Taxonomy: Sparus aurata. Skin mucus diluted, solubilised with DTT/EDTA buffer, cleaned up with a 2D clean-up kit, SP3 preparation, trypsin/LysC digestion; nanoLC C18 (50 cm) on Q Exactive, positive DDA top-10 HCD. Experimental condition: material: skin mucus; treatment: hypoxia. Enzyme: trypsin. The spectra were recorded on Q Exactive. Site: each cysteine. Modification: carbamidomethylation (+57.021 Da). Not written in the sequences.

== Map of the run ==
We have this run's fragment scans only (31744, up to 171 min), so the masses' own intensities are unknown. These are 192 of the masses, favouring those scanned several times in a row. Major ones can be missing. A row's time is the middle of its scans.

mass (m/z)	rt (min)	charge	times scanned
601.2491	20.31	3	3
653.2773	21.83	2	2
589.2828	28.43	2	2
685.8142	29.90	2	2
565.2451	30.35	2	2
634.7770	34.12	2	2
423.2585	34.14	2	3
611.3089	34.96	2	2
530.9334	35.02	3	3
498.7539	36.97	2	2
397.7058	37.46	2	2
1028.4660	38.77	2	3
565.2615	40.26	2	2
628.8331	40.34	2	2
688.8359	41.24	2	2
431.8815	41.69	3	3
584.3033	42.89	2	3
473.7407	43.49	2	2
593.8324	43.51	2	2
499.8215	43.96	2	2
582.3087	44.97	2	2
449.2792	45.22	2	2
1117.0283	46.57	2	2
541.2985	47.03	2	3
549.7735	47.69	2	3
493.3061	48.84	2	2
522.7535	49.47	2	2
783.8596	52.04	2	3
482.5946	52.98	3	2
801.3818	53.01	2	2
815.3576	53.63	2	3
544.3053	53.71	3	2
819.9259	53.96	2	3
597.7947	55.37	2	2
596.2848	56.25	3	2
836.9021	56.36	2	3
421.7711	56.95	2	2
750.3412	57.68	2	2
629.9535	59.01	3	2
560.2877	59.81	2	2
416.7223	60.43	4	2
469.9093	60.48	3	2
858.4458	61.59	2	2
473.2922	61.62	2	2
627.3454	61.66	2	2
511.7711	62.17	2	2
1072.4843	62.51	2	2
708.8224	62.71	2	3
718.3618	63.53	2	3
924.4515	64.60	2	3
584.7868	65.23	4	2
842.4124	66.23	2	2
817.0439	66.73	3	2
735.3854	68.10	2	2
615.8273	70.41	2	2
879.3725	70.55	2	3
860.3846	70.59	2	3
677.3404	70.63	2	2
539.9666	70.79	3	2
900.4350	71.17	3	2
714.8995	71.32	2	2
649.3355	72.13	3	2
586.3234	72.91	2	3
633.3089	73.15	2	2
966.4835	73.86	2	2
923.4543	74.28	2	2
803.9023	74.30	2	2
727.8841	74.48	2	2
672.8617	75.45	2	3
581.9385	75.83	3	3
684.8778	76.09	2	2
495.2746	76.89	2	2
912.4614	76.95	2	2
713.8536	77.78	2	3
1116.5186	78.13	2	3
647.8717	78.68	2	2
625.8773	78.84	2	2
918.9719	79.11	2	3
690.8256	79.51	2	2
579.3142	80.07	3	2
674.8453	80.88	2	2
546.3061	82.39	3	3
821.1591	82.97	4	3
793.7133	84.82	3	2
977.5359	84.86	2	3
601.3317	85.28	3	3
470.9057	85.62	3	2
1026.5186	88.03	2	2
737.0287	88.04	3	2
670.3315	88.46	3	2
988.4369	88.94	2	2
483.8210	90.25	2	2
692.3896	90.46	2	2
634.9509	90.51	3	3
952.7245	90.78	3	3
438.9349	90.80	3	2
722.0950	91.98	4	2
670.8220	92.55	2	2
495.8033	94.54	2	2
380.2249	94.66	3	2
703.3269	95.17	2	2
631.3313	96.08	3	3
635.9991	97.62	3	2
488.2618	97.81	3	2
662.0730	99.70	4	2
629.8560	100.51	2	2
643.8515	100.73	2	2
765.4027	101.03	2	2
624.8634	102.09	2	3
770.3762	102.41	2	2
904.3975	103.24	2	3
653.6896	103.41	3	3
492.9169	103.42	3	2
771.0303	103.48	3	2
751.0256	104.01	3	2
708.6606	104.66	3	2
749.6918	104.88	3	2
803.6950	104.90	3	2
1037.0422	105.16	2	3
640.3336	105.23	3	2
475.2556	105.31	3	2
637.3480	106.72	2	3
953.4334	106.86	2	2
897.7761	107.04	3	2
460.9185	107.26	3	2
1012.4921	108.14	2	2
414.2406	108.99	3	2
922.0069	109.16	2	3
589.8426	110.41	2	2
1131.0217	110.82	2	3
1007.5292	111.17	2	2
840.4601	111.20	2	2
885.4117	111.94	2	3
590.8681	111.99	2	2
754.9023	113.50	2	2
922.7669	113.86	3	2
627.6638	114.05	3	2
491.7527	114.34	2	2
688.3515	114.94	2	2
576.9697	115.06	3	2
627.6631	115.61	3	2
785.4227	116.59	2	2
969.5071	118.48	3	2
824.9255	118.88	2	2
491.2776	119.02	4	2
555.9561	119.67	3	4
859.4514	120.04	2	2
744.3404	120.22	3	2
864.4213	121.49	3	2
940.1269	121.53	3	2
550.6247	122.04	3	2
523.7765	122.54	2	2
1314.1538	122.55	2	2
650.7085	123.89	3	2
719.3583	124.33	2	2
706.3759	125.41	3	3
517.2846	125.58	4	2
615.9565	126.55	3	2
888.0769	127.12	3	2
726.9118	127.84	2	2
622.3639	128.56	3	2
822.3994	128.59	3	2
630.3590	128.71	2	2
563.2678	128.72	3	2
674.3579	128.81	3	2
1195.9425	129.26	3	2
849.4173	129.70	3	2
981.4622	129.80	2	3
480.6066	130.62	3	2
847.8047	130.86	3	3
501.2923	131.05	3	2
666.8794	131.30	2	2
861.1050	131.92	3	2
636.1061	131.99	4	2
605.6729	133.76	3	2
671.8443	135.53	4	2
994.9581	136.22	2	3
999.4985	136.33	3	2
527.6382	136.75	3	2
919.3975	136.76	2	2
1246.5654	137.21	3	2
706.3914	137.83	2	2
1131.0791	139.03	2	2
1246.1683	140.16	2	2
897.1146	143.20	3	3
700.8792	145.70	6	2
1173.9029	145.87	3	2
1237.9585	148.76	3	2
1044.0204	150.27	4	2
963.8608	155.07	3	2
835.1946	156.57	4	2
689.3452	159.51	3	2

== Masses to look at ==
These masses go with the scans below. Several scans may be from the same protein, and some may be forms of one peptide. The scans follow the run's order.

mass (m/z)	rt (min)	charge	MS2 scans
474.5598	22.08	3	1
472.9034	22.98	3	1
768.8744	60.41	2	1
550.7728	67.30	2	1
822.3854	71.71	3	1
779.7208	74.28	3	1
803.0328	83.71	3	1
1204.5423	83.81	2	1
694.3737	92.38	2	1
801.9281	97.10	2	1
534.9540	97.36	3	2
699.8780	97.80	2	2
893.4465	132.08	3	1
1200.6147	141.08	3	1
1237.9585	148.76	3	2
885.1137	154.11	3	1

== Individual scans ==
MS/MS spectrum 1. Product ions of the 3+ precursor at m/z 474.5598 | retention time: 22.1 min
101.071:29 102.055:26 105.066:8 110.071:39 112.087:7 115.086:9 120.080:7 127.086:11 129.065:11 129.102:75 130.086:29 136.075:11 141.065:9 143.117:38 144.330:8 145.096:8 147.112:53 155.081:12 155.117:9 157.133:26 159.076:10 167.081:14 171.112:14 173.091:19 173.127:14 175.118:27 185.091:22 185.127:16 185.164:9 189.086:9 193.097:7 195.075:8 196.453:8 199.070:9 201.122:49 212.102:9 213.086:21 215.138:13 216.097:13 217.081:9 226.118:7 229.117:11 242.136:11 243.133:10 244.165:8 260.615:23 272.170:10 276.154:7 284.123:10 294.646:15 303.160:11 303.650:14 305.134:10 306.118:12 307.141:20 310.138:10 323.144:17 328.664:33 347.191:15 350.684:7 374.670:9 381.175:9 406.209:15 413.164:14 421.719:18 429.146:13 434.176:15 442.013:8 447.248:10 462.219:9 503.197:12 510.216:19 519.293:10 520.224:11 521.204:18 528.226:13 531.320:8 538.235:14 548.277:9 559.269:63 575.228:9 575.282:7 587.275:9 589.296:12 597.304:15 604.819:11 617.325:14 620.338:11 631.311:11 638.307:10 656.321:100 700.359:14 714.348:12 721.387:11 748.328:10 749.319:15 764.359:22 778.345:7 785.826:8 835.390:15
Leading candidate: QGHQSIDPPDAEK [99%]
Source protein: Trafficking protein particle complex subunit 11 (TRAPPC11, A0A671V6Y8)
Peak annotations:
101.07: a1
102.06: imm(E)
110.07: imm(H)
129.10: y1-H2O
130.09: y1-NH3
147.11: y1
260.62: b5-H2O^2
276.15: y2
284.12: int(PDA)
305.13: b3-H2O
306.12: b3-NH3
310.14: int(DPP)
323.14: b3
328.66: y6^2
347.19: y3
374.67: b7-H2O^2
381.18: int(PPDA)
413.16: int(PDAE)
434.18: b4-NH3
462.22: y4
510.22: int(PPDAE)
520.22: b5-H2O
521.20: b5-NH3
538.24: b5
559.27: y5
638.31: y6-H2O
656.32: y6
748.33: b7-H2O
749.32: b7-NH3

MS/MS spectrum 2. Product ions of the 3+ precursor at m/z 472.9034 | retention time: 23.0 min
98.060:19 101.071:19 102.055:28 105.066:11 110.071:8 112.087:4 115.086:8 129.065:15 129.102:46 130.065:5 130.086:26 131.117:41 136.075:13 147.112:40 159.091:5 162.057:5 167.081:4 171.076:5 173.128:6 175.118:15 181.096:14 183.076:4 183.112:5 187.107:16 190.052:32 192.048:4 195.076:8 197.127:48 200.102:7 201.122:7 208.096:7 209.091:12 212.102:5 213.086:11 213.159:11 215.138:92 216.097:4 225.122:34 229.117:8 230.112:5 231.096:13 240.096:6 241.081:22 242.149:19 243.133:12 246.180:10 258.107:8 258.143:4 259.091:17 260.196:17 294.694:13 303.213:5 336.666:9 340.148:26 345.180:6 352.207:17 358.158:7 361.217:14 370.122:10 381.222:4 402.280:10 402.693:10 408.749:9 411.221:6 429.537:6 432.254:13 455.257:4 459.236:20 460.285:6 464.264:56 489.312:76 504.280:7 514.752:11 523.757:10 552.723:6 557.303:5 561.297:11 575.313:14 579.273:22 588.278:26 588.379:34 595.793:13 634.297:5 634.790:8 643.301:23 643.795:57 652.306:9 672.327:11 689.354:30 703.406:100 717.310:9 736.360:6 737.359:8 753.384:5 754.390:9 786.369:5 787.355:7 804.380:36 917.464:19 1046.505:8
Leading candidate: LQEELDQEREK [99%]
Source protein: AIG1-type G domain-containing protein (A0A671UBE0)
Peak annotations:
101.07: imm(Q)
102.06: imm(E)
112.09: imm(R-NH3)
129.10: y1-H2O
130.09: y1-NH3
147.11: y1
225.12: b2-NH3
242.15: b2
258.14: y2-H2O
336.67: y5-NH3^2
340.15: int(ELD-H2O)
345.18: y5^2
358.16: int(ELD)
402.69: y6^2
432.25: y3
459.24: y7^2
514.75: y8-H2O^2
523.76: y8^2
561.30: y4
579.27: y9-H2O^2
588.28: y9^2
643.30: y10-H2O^2
643.80: y10-NH3^2
652.31: y10^2
672.33: y5-NH3
689.35: y5
786.37: y6-H2O
787.36: y6-NH3
804.38: y6
917.46: y7
1046.51: y8

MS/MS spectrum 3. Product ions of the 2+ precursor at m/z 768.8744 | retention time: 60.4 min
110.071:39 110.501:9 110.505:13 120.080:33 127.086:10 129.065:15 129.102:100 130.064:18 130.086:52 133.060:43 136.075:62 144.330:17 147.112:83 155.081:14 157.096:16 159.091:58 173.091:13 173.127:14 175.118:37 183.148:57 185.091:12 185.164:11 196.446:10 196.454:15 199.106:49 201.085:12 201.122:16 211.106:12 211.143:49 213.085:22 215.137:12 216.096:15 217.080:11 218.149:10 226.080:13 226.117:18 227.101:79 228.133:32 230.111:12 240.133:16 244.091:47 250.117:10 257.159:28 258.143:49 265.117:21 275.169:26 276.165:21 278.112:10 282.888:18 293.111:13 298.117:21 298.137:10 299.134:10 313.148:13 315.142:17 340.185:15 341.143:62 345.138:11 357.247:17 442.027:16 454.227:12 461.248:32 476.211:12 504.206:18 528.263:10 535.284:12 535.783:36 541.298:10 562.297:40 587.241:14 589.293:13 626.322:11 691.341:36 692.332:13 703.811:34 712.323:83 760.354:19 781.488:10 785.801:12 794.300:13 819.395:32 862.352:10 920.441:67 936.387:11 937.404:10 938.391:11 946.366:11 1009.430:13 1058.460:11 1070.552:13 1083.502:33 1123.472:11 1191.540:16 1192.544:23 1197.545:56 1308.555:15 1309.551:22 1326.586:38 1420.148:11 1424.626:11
Leading candidate: LPENYTQETWQK [90%]
Source protein: Cullin-4B (CUL4B, A0A671WYG6)
Peak annotations:
129.10: y1-H2O
130.09: y1-NH3
136.08: imm(Y)
147.11: y1
159.09: imm(W)
183.15: a2
211.14: b2
257.16: y2-H2O
258.14: y2-NH3
275.17: y2
340.19: b3
341.14: int(PEN)
454.23: b4
461.25: y3
504.21: int(PENY)
562.30: y4
691.34: y5
703.81: y11-NH3^2
712.32: y11^2
760.35: precursor-NH3^2
819.40: y6
920.44: y7
1083.50: y8
1197.55: y9
1309.55: y10-NH3
1326.59: y10

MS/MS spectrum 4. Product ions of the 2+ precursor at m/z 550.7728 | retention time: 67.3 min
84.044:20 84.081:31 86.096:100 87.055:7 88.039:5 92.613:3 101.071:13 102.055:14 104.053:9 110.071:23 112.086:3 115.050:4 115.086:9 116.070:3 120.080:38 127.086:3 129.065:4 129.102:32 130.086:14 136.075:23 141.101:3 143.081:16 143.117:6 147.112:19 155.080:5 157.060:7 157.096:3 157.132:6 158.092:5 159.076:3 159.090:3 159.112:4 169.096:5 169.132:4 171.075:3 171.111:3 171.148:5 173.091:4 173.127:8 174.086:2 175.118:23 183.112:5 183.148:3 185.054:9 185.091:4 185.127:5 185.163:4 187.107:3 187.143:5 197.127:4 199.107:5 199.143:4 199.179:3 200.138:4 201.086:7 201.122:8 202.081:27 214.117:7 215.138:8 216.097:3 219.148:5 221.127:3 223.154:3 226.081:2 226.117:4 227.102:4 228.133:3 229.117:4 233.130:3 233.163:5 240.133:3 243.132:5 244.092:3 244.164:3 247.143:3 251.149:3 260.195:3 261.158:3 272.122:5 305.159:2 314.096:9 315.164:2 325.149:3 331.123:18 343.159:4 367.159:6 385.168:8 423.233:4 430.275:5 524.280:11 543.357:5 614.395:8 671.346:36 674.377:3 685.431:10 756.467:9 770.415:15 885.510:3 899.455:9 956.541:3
Leading candidate: SNEVFTTFR [99%]
Source protein: Taxilin gamma (txlng, A0A671UKP5)
Peak annotations:
84.04: imm(E-H2O)
87.06: imm(N)
102.06: imm(E)
112.09: imm(R-NH3)
120.08: imm(F)
158.09: y1-NH3
174.09: a2
175.12: y1
185.05: b2-NH3
202.08: b2
305.16: y2-NH3
314.10: b3-NH3
325.15: int(NEV-H2O)
331.12: b3
343.16: int(NEV)
423.23: y3
524.28: y4
671.35: y5
770.42: y6
899.46: y7

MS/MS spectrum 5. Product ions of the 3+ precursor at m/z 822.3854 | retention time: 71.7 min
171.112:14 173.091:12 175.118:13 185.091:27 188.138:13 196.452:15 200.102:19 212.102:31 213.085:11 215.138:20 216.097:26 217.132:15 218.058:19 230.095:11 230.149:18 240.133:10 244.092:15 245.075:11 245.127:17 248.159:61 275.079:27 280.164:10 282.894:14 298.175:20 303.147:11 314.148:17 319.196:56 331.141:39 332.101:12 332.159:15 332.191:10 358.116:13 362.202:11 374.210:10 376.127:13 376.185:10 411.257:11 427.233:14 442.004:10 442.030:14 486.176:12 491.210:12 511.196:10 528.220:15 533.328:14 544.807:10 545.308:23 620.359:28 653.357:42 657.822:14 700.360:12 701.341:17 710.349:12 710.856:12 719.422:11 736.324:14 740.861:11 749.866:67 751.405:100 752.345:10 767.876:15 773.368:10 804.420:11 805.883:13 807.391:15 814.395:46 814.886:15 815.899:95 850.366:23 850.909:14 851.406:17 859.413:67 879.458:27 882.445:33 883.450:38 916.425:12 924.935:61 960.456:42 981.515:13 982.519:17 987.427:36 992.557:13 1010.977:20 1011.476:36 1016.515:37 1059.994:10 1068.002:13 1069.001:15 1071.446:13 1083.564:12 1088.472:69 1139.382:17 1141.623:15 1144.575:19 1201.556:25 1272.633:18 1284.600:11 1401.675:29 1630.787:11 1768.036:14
Leading candidate: LGCNTAMSPNFQQHCVSTIATK [99%]
Source protein: Inositol-tetrakisphosphate 1-kinase (ITPK1, A0A671WA26)
Peak annotations:
171.11: b2
230.15: y2-H2O
248.16: y2
303.15: a3
319.20: y3
331.14: b3
332.10: int(GCN)
358.12: int(CNT-H2O)
376.13: int(CNT)
528.22: b5-H2O
533.33: y5
620.36: y6
701.34: y12-H2O^2
710.35: y12^2
710.86: y12^2 13C
719.42: y7
752.35: int(PNFQQH)
807.39: y14-NH3^2
815.90: y14^2
850.91: y15-NH3^2
851.41: y15-NH3^2 13C
859.41: y15^2
879.46: y8
916.43: y16-NH3^2
924.94: y16^2
960.46: y17^2
1010.98: y18^2
1011.48: y18^2 13C
1016.52: y9
1068.00: y19^2
1144.58: y10
1272.63: y11
1401.68: y12-H2O
1630.79: y14

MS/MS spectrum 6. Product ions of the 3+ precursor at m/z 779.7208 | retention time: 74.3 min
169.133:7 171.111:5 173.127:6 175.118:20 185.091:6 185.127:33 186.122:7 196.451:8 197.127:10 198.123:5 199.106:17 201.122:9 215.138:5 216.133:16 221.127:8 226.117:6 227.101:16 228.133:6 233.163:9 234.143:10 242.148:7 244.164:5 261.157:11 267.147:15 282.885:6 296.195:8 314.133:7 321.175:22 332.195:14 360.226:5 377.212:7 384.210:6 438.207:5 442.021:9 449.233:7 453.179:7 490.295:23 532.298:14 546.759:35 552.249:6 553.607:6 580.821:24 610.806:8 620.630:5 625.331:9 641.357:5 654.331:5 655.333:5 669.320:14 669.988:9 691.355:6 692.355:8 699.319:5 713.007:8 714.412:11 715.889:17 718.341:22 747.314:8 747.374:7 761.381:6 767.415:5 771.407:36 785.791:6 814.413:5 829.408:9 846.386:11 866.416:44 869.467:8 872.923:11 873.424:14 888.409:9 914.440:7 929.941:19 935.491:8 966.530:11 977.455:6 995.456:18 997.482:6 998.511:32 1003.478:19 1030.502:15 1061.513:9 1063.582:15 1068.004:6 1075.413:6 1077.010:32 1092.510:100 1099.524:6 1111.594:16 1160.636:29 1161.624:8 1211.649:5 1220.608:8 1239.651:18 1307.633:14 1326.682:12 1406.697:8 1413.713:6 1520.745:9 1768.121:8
Leading candidate: AIFFNSHNVSKPESSSDLTTR [99%]
Source protein: Inositol-tetrakisphosphate 1-kinase (ITPK1, A0A671WA26)
Peak annotations:
175.12: y1
185.13: b2
314.13: int(PES)
332.20: b3
377.21: y3
438.21: int(SHNV)
453.18: int(NSHN)
490.30: y4
546.76: y10^2
610.81: y11^2
669.32: y18^3
692.36: y6
718.34: y19^3
761.38: y7-H2O
829.41: y15^2
866.42: y8
872.92: y16^2
873.42: y16^2 13C
929.94: y17^2
977.46: y9-H2O
995.46: y9
1003.48: y18^2
1030.50: b9
1068.00: y19-H2O^2
1077.01: y19^2
1092.51: y10
1099.52: b10-H2O
1220.61: y11
1307.63: y12
1406.70: y13
1520.75: y14

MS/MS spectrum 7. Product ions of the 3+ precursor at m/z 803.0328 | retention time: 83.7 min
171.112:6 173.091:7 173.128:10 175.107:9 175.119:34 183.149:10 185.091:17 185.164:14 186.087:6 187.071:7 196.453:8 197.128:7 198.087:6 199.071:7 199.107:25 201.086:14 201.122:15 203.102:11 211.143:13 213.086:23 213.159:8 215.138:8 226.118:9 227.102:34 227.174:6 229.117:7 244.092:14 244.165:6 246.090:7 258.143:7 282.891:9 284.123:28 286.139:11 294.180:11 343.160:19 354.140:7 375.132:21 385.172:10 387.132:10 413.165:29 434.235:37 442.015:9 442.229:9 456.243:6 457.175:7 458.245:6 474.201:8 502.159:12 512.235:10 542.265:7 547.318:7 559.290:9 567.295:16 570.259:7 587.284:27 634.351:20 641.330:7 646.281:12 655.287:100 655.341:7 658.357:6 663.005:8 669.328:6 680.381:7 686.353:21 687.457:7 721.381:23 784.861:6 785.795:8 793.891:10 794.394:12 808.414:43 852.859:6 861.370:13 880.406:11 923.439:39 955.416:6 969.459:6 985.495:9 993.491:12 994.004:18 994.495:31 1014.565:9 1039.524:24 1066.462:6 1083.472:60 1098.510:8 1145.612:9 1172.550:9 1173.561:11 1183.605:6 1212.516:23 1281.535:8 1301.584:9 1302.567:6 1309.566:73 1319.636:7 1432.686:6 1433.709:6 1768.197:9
Leading candidate: VLMNEVPDAEPECDSSSISTAR [99%]
Source protein: Trafficking protein particle complex subunit 11 (TRAPPC11, A0A671V6Y8)
Peak annotations:
173.09: int(TA)
173.13: int(SI-CO)
175.12: y1
185.09: int(PD-CO)
185.16: a2
187.07: int(DA)
197.13: int(VP)
199.11: int(EP-CO)
201.09: int(AE)
201.12: int(SI)
213.09: int(PD)
213.16: b2
227.10: int(EP)
229.12: int(EV)
244.09: int(NE)
246.09: int(MN)
284.12: int(PDA)
343.16: int(NEV)
375.13: int(MNE)
387.13: int(PEC)
413.17: int(PDAE)
434.24: y4
458.25: b4
474.20: int(MNEV)
502.16: int(PECD)
547.32: y5
559.29: a5
570.26: b5-NH3
587.28: b5
634.35: y6
646.28: y12-H2O^2
655.29: y12^2
658.36: a6
669.33: b6-NH3
686.35: b6
721.38: y7
808.41: y8
852.86: y16-NH3^2
861.37: y16^2
923.44: y9
1083.47: y10
1098.51: b10
1212.52: y11
1309.57: y12

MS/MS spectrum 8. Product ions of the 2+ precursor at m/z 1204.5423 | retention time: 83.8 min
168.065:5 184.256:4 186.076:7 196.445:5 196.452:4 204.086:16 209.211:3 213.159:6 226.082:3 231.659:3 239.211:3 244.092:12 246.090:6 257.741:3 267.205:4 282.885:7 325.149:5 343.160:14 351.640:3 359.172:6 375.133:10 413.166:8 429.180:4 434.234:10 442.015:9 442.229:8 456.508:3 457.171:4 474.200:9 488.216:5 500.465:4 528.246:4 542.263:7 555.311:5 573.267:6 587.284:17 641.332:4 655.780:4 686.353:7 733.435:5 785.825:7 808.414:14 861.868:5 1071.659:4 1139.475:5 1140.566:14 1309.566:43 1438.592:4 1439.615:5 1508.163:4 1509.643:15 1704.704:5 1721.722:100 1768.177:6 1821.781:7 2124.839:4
Leading candidate: VLMNEVPDAEPECDSSSISTAR at M+1 [90%]
Source protein: Trafficking protein particle complex subunit 11 (TRAPPC11, A0A671V6Y8)
Peak annotations:
213.16: b2
226.08: int(NE-H2O)
244.09: int(NE)
246.09: int(MN)
325.15: int(NEV-H2O)
343.16: int(NEV)
359.17: int(LMN)
375.13: int(MNE)
413.17: int(PDAE)
434.23: y4
474.20: int(MNEV)
488.22: int(LMNE)
587.28: b5
686.35: b6
808.41: y8
1309.57: y12
1509.64: y14
1704.70: y16-NH3
1721.72: y16

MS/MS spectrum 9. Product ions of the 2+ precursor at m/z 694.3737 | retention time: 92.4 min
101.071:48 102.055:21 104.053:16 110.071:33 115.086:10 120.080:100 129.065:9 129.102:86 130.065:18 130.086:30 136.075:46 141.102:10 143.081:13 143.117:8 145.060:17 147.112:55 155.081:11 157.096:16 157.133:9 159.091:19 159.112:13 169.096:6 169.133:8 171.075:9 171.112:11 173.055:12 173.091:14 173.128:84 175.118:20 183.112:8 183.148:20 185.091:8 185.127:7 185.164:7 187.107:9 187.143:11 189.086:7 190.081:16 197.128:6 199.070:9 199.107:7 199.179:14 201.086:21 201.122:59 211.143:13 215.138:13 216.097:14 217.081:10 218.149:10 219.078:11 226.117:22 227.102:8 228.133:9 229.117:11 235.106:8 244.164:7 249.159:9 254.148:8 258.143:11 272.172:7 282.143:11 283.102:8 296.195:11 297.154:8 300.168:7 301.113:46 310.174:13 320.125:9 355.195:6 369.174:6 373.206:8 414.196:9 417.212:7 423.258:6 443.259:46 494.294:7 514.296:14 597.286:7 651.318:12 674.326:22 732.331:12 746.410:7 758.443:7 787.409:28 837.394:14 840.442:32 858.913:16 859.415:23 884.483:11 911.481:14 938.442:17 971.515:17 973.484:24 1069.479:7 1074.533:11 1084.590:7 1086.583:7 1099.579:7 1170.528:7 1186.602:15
Leading candidate: SLSGASGGYLALYK at M+1 [90%]
Source protein: Dual E2 ubiquitin-conjugating enzyme/E3 ubiquitin-protein ligase BIRC6 (BIRC6, A0A671VE82)
Peak annotations:
129.10: y1-H2O
130.09: y1-NH3
136.08: imm(Y)
147.11: y1
173.13: a2
183.11: b2-H2O
201.12: b2
216.10: int(SGA)
258.14: int(LSG)
310.17: y2
423.26: y3
494.29: y4
884.48: y8
971.52: y9
1099.58: y11
1186.60: y12

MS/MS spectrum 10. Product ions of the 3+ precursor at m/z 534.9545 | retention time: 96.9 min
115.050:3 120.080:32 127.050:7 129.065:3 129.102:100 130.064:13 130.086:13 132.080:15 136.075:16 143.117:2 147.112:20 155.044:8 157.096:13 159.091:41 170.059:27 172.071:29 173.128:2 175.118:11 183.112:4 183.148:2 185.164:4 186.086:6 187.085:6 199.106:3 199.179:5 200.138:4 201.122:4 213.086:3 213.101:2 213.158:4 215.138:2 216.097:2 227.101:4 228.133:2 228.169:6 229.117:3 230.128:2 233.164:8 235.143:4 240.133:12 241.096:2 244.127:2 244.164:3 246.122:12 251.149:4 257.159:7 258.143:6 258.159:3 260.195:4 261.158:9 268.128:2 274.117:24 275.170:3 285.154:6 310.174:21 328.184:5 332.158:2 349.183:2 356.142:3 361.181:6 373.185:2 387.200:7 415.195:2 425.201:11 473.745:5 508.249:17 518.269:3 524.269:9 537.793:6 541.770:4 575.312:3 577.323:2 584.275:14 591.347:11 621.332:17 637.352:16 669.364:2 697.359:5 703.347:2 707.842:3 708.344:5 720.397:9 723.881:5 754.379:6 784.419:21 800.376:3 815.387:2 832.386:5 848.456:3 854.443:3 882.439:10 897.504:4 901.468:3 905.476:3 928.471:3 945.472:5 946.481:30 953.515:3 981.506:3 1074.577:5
Leading candidate: GVSWVKPEEPSFLK [99%]
Source protein: Zgc:77056 (KIAA1143, A0A671VNJ4)
Peak annotations:
120.08: imm(F)
129.10: a2
130.09: y1-NH3
147.11: y1
157.10: b2
159.09: imm(W)
244.13: b3
260.20: y2
332.16: int(PSF)
356.14: int(PEE)
373.19: int(VSW)
473.75: y8^2
537.79: y9^2
591.35: y5
723.88: y12^2
928.47: y8-H2O
946.48: y8
1074.58: y9

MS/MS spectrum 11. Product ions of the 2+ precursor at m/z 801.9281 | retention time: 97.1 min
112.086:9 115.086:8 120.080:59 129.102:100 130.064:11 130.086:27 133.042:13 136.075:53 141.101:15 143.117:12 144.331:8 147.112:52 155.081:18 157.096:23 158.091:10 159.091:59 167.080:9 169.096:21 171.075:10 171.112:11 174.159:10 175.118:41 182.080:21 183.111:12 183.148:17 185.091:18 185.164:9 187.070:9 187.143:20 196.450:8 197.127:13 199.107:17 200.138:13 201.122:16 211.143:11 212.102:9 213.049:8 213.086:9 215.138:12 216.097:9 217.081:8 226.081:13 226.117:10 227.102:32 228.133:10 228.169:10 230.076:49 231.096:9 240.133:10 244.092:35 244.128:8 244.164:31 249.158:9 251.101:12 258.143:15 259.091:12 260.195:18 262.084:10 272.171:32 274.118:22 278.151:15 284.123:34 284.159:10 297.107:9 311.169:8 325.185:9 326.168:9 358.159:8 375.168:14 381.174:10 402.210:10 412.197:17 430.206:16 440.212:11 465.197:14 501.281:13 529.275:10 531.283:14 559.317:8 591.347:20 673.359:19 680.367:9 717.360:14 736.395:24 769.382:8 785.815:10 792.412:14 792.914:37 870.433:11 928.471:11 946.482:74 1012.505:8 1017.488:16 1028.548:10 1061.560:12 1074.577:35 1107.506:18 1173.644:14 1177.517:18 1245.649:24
Same neutral mass as scan 10, at another charge and at about the same time. Shared peaks include that scan's b2, b3, y1, y2, y5, y8 and y9.
Leading candidate: GVSWVKPEEPSFLK [99%]
Source protein: Zgc:77056 (KIAA1143, A0A671VNJ4)
Peak annotations:
120.08: imm(F)
129.10: a2
130.09: y1-NH3
147.11: y1
157.10: b2
159.09: imm(W)
226.12: b3-H2O
244.13: b3
260.20: y2
402.21: a4
412.20: b4-H2O
430.21: b4
501.28: a5
529.28: b5
591.35: y5
680.37: y11^2
792.91: precursor-H2O^2
928.47: y8-H2O
946.48: y8
1012.51: b9
1074.58: y9
1173.64: y10

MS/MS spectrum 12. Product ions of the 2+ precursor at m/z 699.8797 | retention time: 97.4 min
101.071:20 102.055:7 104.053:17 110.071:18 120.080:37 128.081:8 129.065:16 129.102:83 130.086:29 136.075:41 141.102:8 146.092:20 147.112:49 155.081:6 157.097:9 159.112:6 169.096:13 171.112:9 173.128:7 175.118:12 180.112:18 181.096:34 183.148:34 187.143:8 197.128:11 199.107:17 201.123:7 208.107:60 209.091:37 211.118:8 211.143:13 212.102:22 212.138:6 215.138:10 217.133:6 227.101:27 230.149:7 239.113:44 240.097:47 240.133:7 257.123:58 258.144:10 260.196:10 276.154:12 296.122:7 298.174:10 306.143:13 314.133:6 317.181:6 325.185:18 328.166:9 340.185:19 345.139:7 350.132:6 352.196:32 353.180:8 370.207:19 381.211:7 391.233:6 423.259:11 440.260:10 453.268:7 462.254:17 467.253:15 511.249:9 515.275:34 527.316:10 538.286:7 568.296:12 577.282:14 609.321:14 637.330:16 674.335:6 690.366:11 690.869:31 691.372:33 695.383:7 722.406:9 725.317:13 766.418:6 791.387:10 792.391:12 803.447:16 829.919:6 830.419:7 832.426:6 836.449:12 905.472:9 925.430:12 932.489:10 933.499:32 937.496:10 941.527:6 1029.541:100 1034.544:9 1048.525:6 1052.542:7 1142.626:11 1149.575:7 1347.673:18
Leading candidate: QQIPELLDSVEK [99%]
Source protein: AIG1-type G domain-containing protein (A0A671UBE0)
Peak annotations:
101.07: a1
102.06: imm(E)
129.10: y1-H2O
130.09: y1-NH3
147.11: y1
239.11: b2-H2O
240.10: b2-NH3
257.12: b2
258.14: y2-H2O
276.15: y2
340.19: int(IPE)
352.20: b3-H2O
353.18: b3-NH3
370.21: b3
453.27: int(IPEL)
462.25: y4
515.28: y9^2
568.30: int(PELLD)
577.28: y5
690.37: y6
690.87: precursor-H2O^2
691.37: precursor-H2O^2 13C
803.45: y7
932.49: y8
937.50: b8
1029.54: y9
1142.63: y10

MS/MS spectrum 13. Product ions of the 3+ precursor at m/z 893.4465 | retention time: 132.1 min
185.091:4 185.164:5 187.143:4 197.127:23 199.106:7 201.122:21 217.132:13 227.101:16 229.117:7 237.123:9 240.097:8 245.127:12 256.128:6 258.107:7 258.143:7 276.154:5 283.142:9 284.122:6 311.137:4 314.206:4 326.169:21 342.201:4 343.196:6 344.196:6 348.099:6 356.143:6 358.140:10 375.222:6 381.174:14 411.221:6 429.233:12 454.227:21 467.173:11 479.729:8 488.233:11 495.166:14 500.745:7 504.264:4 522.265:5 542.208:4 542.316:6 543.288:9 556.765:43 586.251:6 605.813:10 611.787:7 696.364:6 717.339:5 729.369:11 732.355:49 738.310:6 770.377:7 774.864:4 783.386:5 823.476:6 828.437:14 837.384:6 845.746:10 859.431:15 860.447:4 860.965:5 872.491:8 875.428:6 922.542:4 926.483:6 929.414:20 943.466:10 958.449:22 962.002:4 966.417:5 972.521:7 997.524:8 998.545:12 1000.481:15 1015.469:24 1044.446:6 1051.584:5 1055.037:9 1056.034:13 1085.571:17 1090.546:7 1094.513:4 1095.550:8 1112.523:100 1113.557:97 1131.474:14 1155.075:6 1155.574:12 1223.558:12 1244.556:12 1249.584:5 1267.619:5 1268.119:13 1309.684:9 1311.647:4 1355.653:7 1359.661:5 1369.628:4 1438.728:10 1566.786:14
Leading candidate: PFVFTHVDGLPVEQPGPEPMEVEK [99%]
Source protein: NudC domain-containing protein 1 (NUDCD1, A0A671YSI4)
Peak annotations:
197.13: int(PV)
199.11: int(PE-CO)
201.12: int(VE-CO)
217.13: a2
227.10: int(PE)
229.12: int(VE)
240.10: int(EQ-H2O)
245.13: b2
258.11: int(EQ)
258.14: y2-H2O
276.15: y2
284.12: int(GPE)
326.17: int(PVE)
344.20: b3
358.14: int(EPM)
375.22: y3
381.17: int(PGPE)
454.23: int(PVEQ)
479.73: y8^2
500.75: b9^2
504.26: y4
556.77: y10^2
586.25: int(PMEVE)
605.81: b11^2
611.79: y11-H2O^2
729.37: b6
732.36: y6
774.86: y14-NH3^2
828.44: b7
943.47: b8
958.45: y8
1000.48: b9
1015.47: y9
1085.57: a10
1095.55: b10-H2O
1112.52: y10
1113.56: b10
1223.56: y11-NH3
1309.68: b12
1369.63: y12
1438.73: b13
1566.79: b14

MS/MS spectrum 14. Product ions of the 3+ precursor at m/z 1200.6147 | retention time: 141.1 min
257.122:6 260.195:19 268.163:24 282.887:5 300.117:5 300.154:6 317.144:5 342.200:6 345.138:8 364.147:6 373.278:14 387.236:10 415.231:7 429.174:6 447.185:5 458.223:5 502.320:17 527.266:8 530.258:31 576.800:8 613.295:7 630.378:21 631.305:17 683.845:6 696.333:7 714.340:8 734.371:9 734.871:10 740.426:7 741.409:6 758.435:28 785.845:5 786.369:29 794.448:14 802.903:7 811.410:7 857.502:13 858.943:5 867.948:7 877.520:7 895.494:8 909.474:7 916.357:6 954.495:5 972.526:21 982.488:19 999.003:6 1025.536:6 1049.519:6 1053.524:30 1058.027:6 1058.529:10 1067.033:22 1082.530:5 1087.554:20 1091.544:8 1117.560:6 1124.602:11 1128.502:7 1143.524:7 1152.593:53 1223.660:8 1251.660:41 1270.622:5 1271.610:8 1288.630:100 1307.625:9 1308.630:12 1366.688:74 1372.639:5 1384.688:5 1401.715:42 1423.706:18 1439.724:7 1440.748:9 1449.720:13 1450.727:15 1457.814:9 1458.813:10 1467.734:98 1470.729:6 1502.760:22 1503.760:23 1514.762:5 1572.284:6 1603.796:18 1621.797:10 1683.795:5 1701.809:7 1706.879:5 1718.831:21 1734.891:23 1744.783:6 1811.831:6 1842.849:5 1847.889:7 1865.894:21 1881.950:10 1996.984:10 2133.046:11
Leading candidate: ASGEIDGRPVAVVDTPGLFDTTLSNDDVQQELLK [90%]
Source protein: AIG1-type G domain-containing protein (A0A671UBE0)
Peak annotations:
257.12: int(QQ)
260.20: y2
268.16: int(PVA)
300.15: int(GEI)
317.14: a4
345.14: b4
364.15: int(FDT)
373.28: y3
415.23: int(PGLF)
458.22: b5
502.32: y4
527.27: b11^2
530.26: int(PGLFD)
576.80: b12^2
630.38: y5
631.31: int(PGLFDT)
683.85: b14^2
734.37: b15^2
734.87: b15^2 13C
740.43: y6-H2O
741.41: y6-NH3
758.44: y6
786.37: b8
811.41: b17^2
857.50: y7
858.94: b18-H2O^2
867.95: b18^2
954.50: a10
972.53: y8
982.49: b10
999.00: b20^2
1025.54: a11
1049.52: b21^2
1053.52: b11
1058.03: y19-H2O^2
1058.53: y19-H2O^2 13C
1067.03: y19^2
1087.55: y9
1117.56: y20^2
1124.60: a12
1152.59: b12
1223.66: a13
1251.66: b13
1270.62: y11-H2O
1271.61: y11-NH3
1288.63: y11
1366.69: b14
1384.69: y12-NH3
1401.72: y12
1449.72: b15-H2O
1450.73: b15-H2O 13C
1467.73: b15
1502.76: y13
1503.76: y13 13C
1603.80: y14
1621.80: b17
1701.81: y15-NH3
1718.83: y15
1734.89: b18
1847.89: y16-H2O
1865.89: y16
1881.95: b19
1996.98: b20
2133.05: y19

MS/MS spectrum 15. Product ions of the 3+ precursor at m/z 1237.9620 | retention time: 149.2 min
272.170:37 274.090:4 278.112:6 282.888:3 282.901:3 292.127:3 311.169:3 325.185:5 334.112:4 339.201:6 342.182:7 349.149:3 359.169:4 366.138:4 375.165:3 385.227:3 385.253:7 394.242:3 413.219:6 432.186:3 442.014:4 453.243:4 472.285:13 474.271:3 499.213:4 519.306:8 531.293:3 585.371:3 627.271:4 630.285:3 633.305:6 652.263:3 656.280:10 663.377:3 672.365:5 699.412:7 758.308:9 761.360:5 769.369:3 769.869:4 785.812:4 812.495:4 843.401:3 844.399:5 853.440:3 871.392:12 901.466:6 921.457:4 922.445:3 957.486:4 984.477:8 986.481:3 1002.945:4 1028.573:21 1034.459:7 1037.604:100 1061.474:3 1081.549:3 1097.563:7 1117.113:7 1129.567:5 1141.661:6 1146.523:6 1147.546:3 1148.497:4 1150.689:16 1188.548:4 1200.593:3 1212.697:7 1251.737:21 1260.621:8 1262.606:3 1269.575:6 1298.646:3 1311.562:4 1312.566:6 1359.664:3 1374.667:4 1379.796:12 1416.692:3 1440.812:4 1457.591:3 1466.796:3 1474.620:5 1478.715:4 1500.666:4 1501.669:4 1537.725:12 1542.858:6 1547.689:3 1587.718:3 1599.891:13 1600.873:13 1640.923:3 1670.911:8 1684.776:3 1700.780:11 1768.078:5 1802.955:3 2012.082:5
Leading candidate: ILPGSEQQMLYNYYPLMAGYQTLPQLNISLPR [90%]
Source protein: Trafficking protein particle complex subunit 11 (TRAPPC11, A0A671V6Y8)
Peak annotations:
272.17: y2
278.11: int(YN)
292.13: int(YQ)
339.20: int(LPQ)
342.18: int(PLM)
349.15: int(GYQ)
385.25: y3
413.22: int(PLMA)
453.24: int(PQLN)
472.29: y4
499.21: int(PGSEQ)
519.31: y9^2
585.37: y5
627.27: int(PGSEQQ)
633.31: int(PLMAGY)
699.41: y6
812.50: y7
853.44: b8
984.48: b9
1037.60: y9
1097.56: b10
1150.69: y10
1251.74: y11
1260.62: b11
1374.67: b12
1379.80: y12
1537.73: b13
1542.86: y13
1599.89: y14
1670.91: y15
1700.78: b14
2012.08: y18

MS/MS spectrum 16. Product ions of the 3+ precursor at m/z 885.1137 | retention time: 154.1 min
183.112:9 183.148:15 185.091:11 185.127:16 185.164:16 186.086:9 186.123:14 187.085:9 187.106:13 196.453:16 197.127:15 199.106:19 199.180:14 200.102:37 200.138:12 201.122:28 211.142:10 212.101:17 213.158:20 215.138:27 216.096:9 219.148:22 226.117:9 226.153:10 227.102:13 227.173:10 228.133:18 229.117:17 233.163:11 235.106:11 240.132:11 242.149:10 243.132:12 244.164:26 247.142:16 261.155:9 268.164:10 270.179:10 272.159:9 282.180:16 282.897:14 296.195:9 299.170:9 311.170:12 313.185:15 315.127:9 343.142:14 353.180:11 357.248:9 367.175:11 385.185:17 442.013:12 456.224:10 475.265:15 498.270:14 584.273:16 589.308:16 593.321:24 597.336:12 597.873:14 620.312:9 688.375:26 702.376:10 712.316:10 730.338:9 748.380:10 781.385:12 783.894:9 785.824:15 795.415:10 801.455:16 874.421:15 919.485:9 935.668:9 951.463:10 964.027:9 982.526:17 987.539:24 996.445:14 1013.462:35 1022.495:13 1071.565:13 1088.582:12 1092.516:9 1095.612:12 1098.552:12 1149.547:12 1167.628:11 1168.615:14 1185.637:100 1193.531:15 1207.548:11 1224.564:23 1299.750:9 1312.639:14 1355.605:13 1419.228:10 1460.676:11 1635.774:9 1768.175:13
Leading candidate: VFLNYFDNPGGMIPTWLVNWAAK [99%]
Source protein: Phosphatidylcholine transfer protein (PCTP, A0A671X597)
Peak annotations:
200.14: y2-H2O
201.12: y2-NH3
212.10: int(PGG)
219.15: a2
247.14: b2
272.16: y3-NH3
343.14: int(PGGM)
367.18: int(PTW-H2O)
385.19: int(PTW)
456.22: int(PGGMI)
475.27: y4
498.27: int(IPTW)
589.31: y5
593.32: y10^2
597.34: int(PTWLV)
620.31: b5-NH3
688.38: y6
801.46: y7
987.54: y8
996.45: b8-NH3
1013.46: b8
1071.57: y9-NH3
1088.58: y9
1092.52: b9-H2O
1167.63: y10-H2O
1168.62: y10-NH3
1185.64: y10
1207.55: b11-NH3
1224.56: b11
1355.61: b12

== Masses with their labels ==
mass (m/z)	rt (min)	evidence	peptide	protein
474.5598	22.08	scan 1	QGHQSIDPPDAEK	TRAPPC11
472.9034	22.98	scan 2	LQEELDQEREK	AIG1-type G domain-containing protein (A0A671UBE0)
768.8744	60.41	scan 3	LPENYTQETWQK	CUL4B
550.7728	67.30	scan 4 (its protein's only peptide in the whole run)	SNEVFTTFR	txlng (rests on one peptide)
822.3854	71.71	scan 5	LGCNTAMSPNFQQHCVSTIATK	ITPK1
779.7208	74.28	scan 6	AIFFNSHNVSKPESSSDLTTR	ITPK1
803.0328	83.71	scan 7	VLMNEVPDAEPECDSSSISTAR	TRAPPC11
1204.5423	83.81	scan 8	VLMNEVPDAEPECDSSSISTAR at M+1	TRAPPC11
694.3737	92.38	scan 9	SLSGASGGYLALYK at M+1	BIRC6
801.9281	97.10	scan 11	GVSWVKPEEPSFLK	Zgc:77056 (A0A671VNJ4)
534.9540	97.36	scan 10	GVSWVKPEEPSFLK	Zgc:77056 (A0A671VNJ4)
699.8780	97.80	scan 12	QQIPELLDSVEK	AIG1-type G domain-containing protein (A0A671UBE0)
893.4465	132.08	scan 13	PFVFTHVDGLPVEQPGPEPMEVEK	NUDCD1
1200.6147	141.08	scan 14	ASGEIDGRPVAVVDTPGLFDTTLSNDDVQQELLK	AIG1-type G domain-containing protein (A0A671UBE0)
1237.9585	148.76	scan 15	ILPGSEQQMLYNYYPLMAGYQTLPQLNISLPR	TRAPPC11
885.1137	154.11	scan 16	VFLNYFDNPGGMIPTWLVNWAAK	PCTP

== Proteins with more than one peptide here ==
- Scans 1, 7, 8 and 15: 3 peptides of Trafficking protein particle complex subunit 11 (TRAPPC11, A0A671V6Y8). These scans cover residues 397-409, 539-560 and 1057-1088 of its 1122 residues.
- Scans 2, 12 and 14: 3 peptides of AIG1-type G domain-containing protein (A0A671UBE0). These scans cover residues 424-435, 533-566 and 855-865 of its 998 residues.
- Scans 5 and 6: 2 peptides of Inositol-tetrakisphosphate 1-kinase (ITPK1, A0A671WA26). These scans cover residues 262-282 and 416-437 of its 441 residues.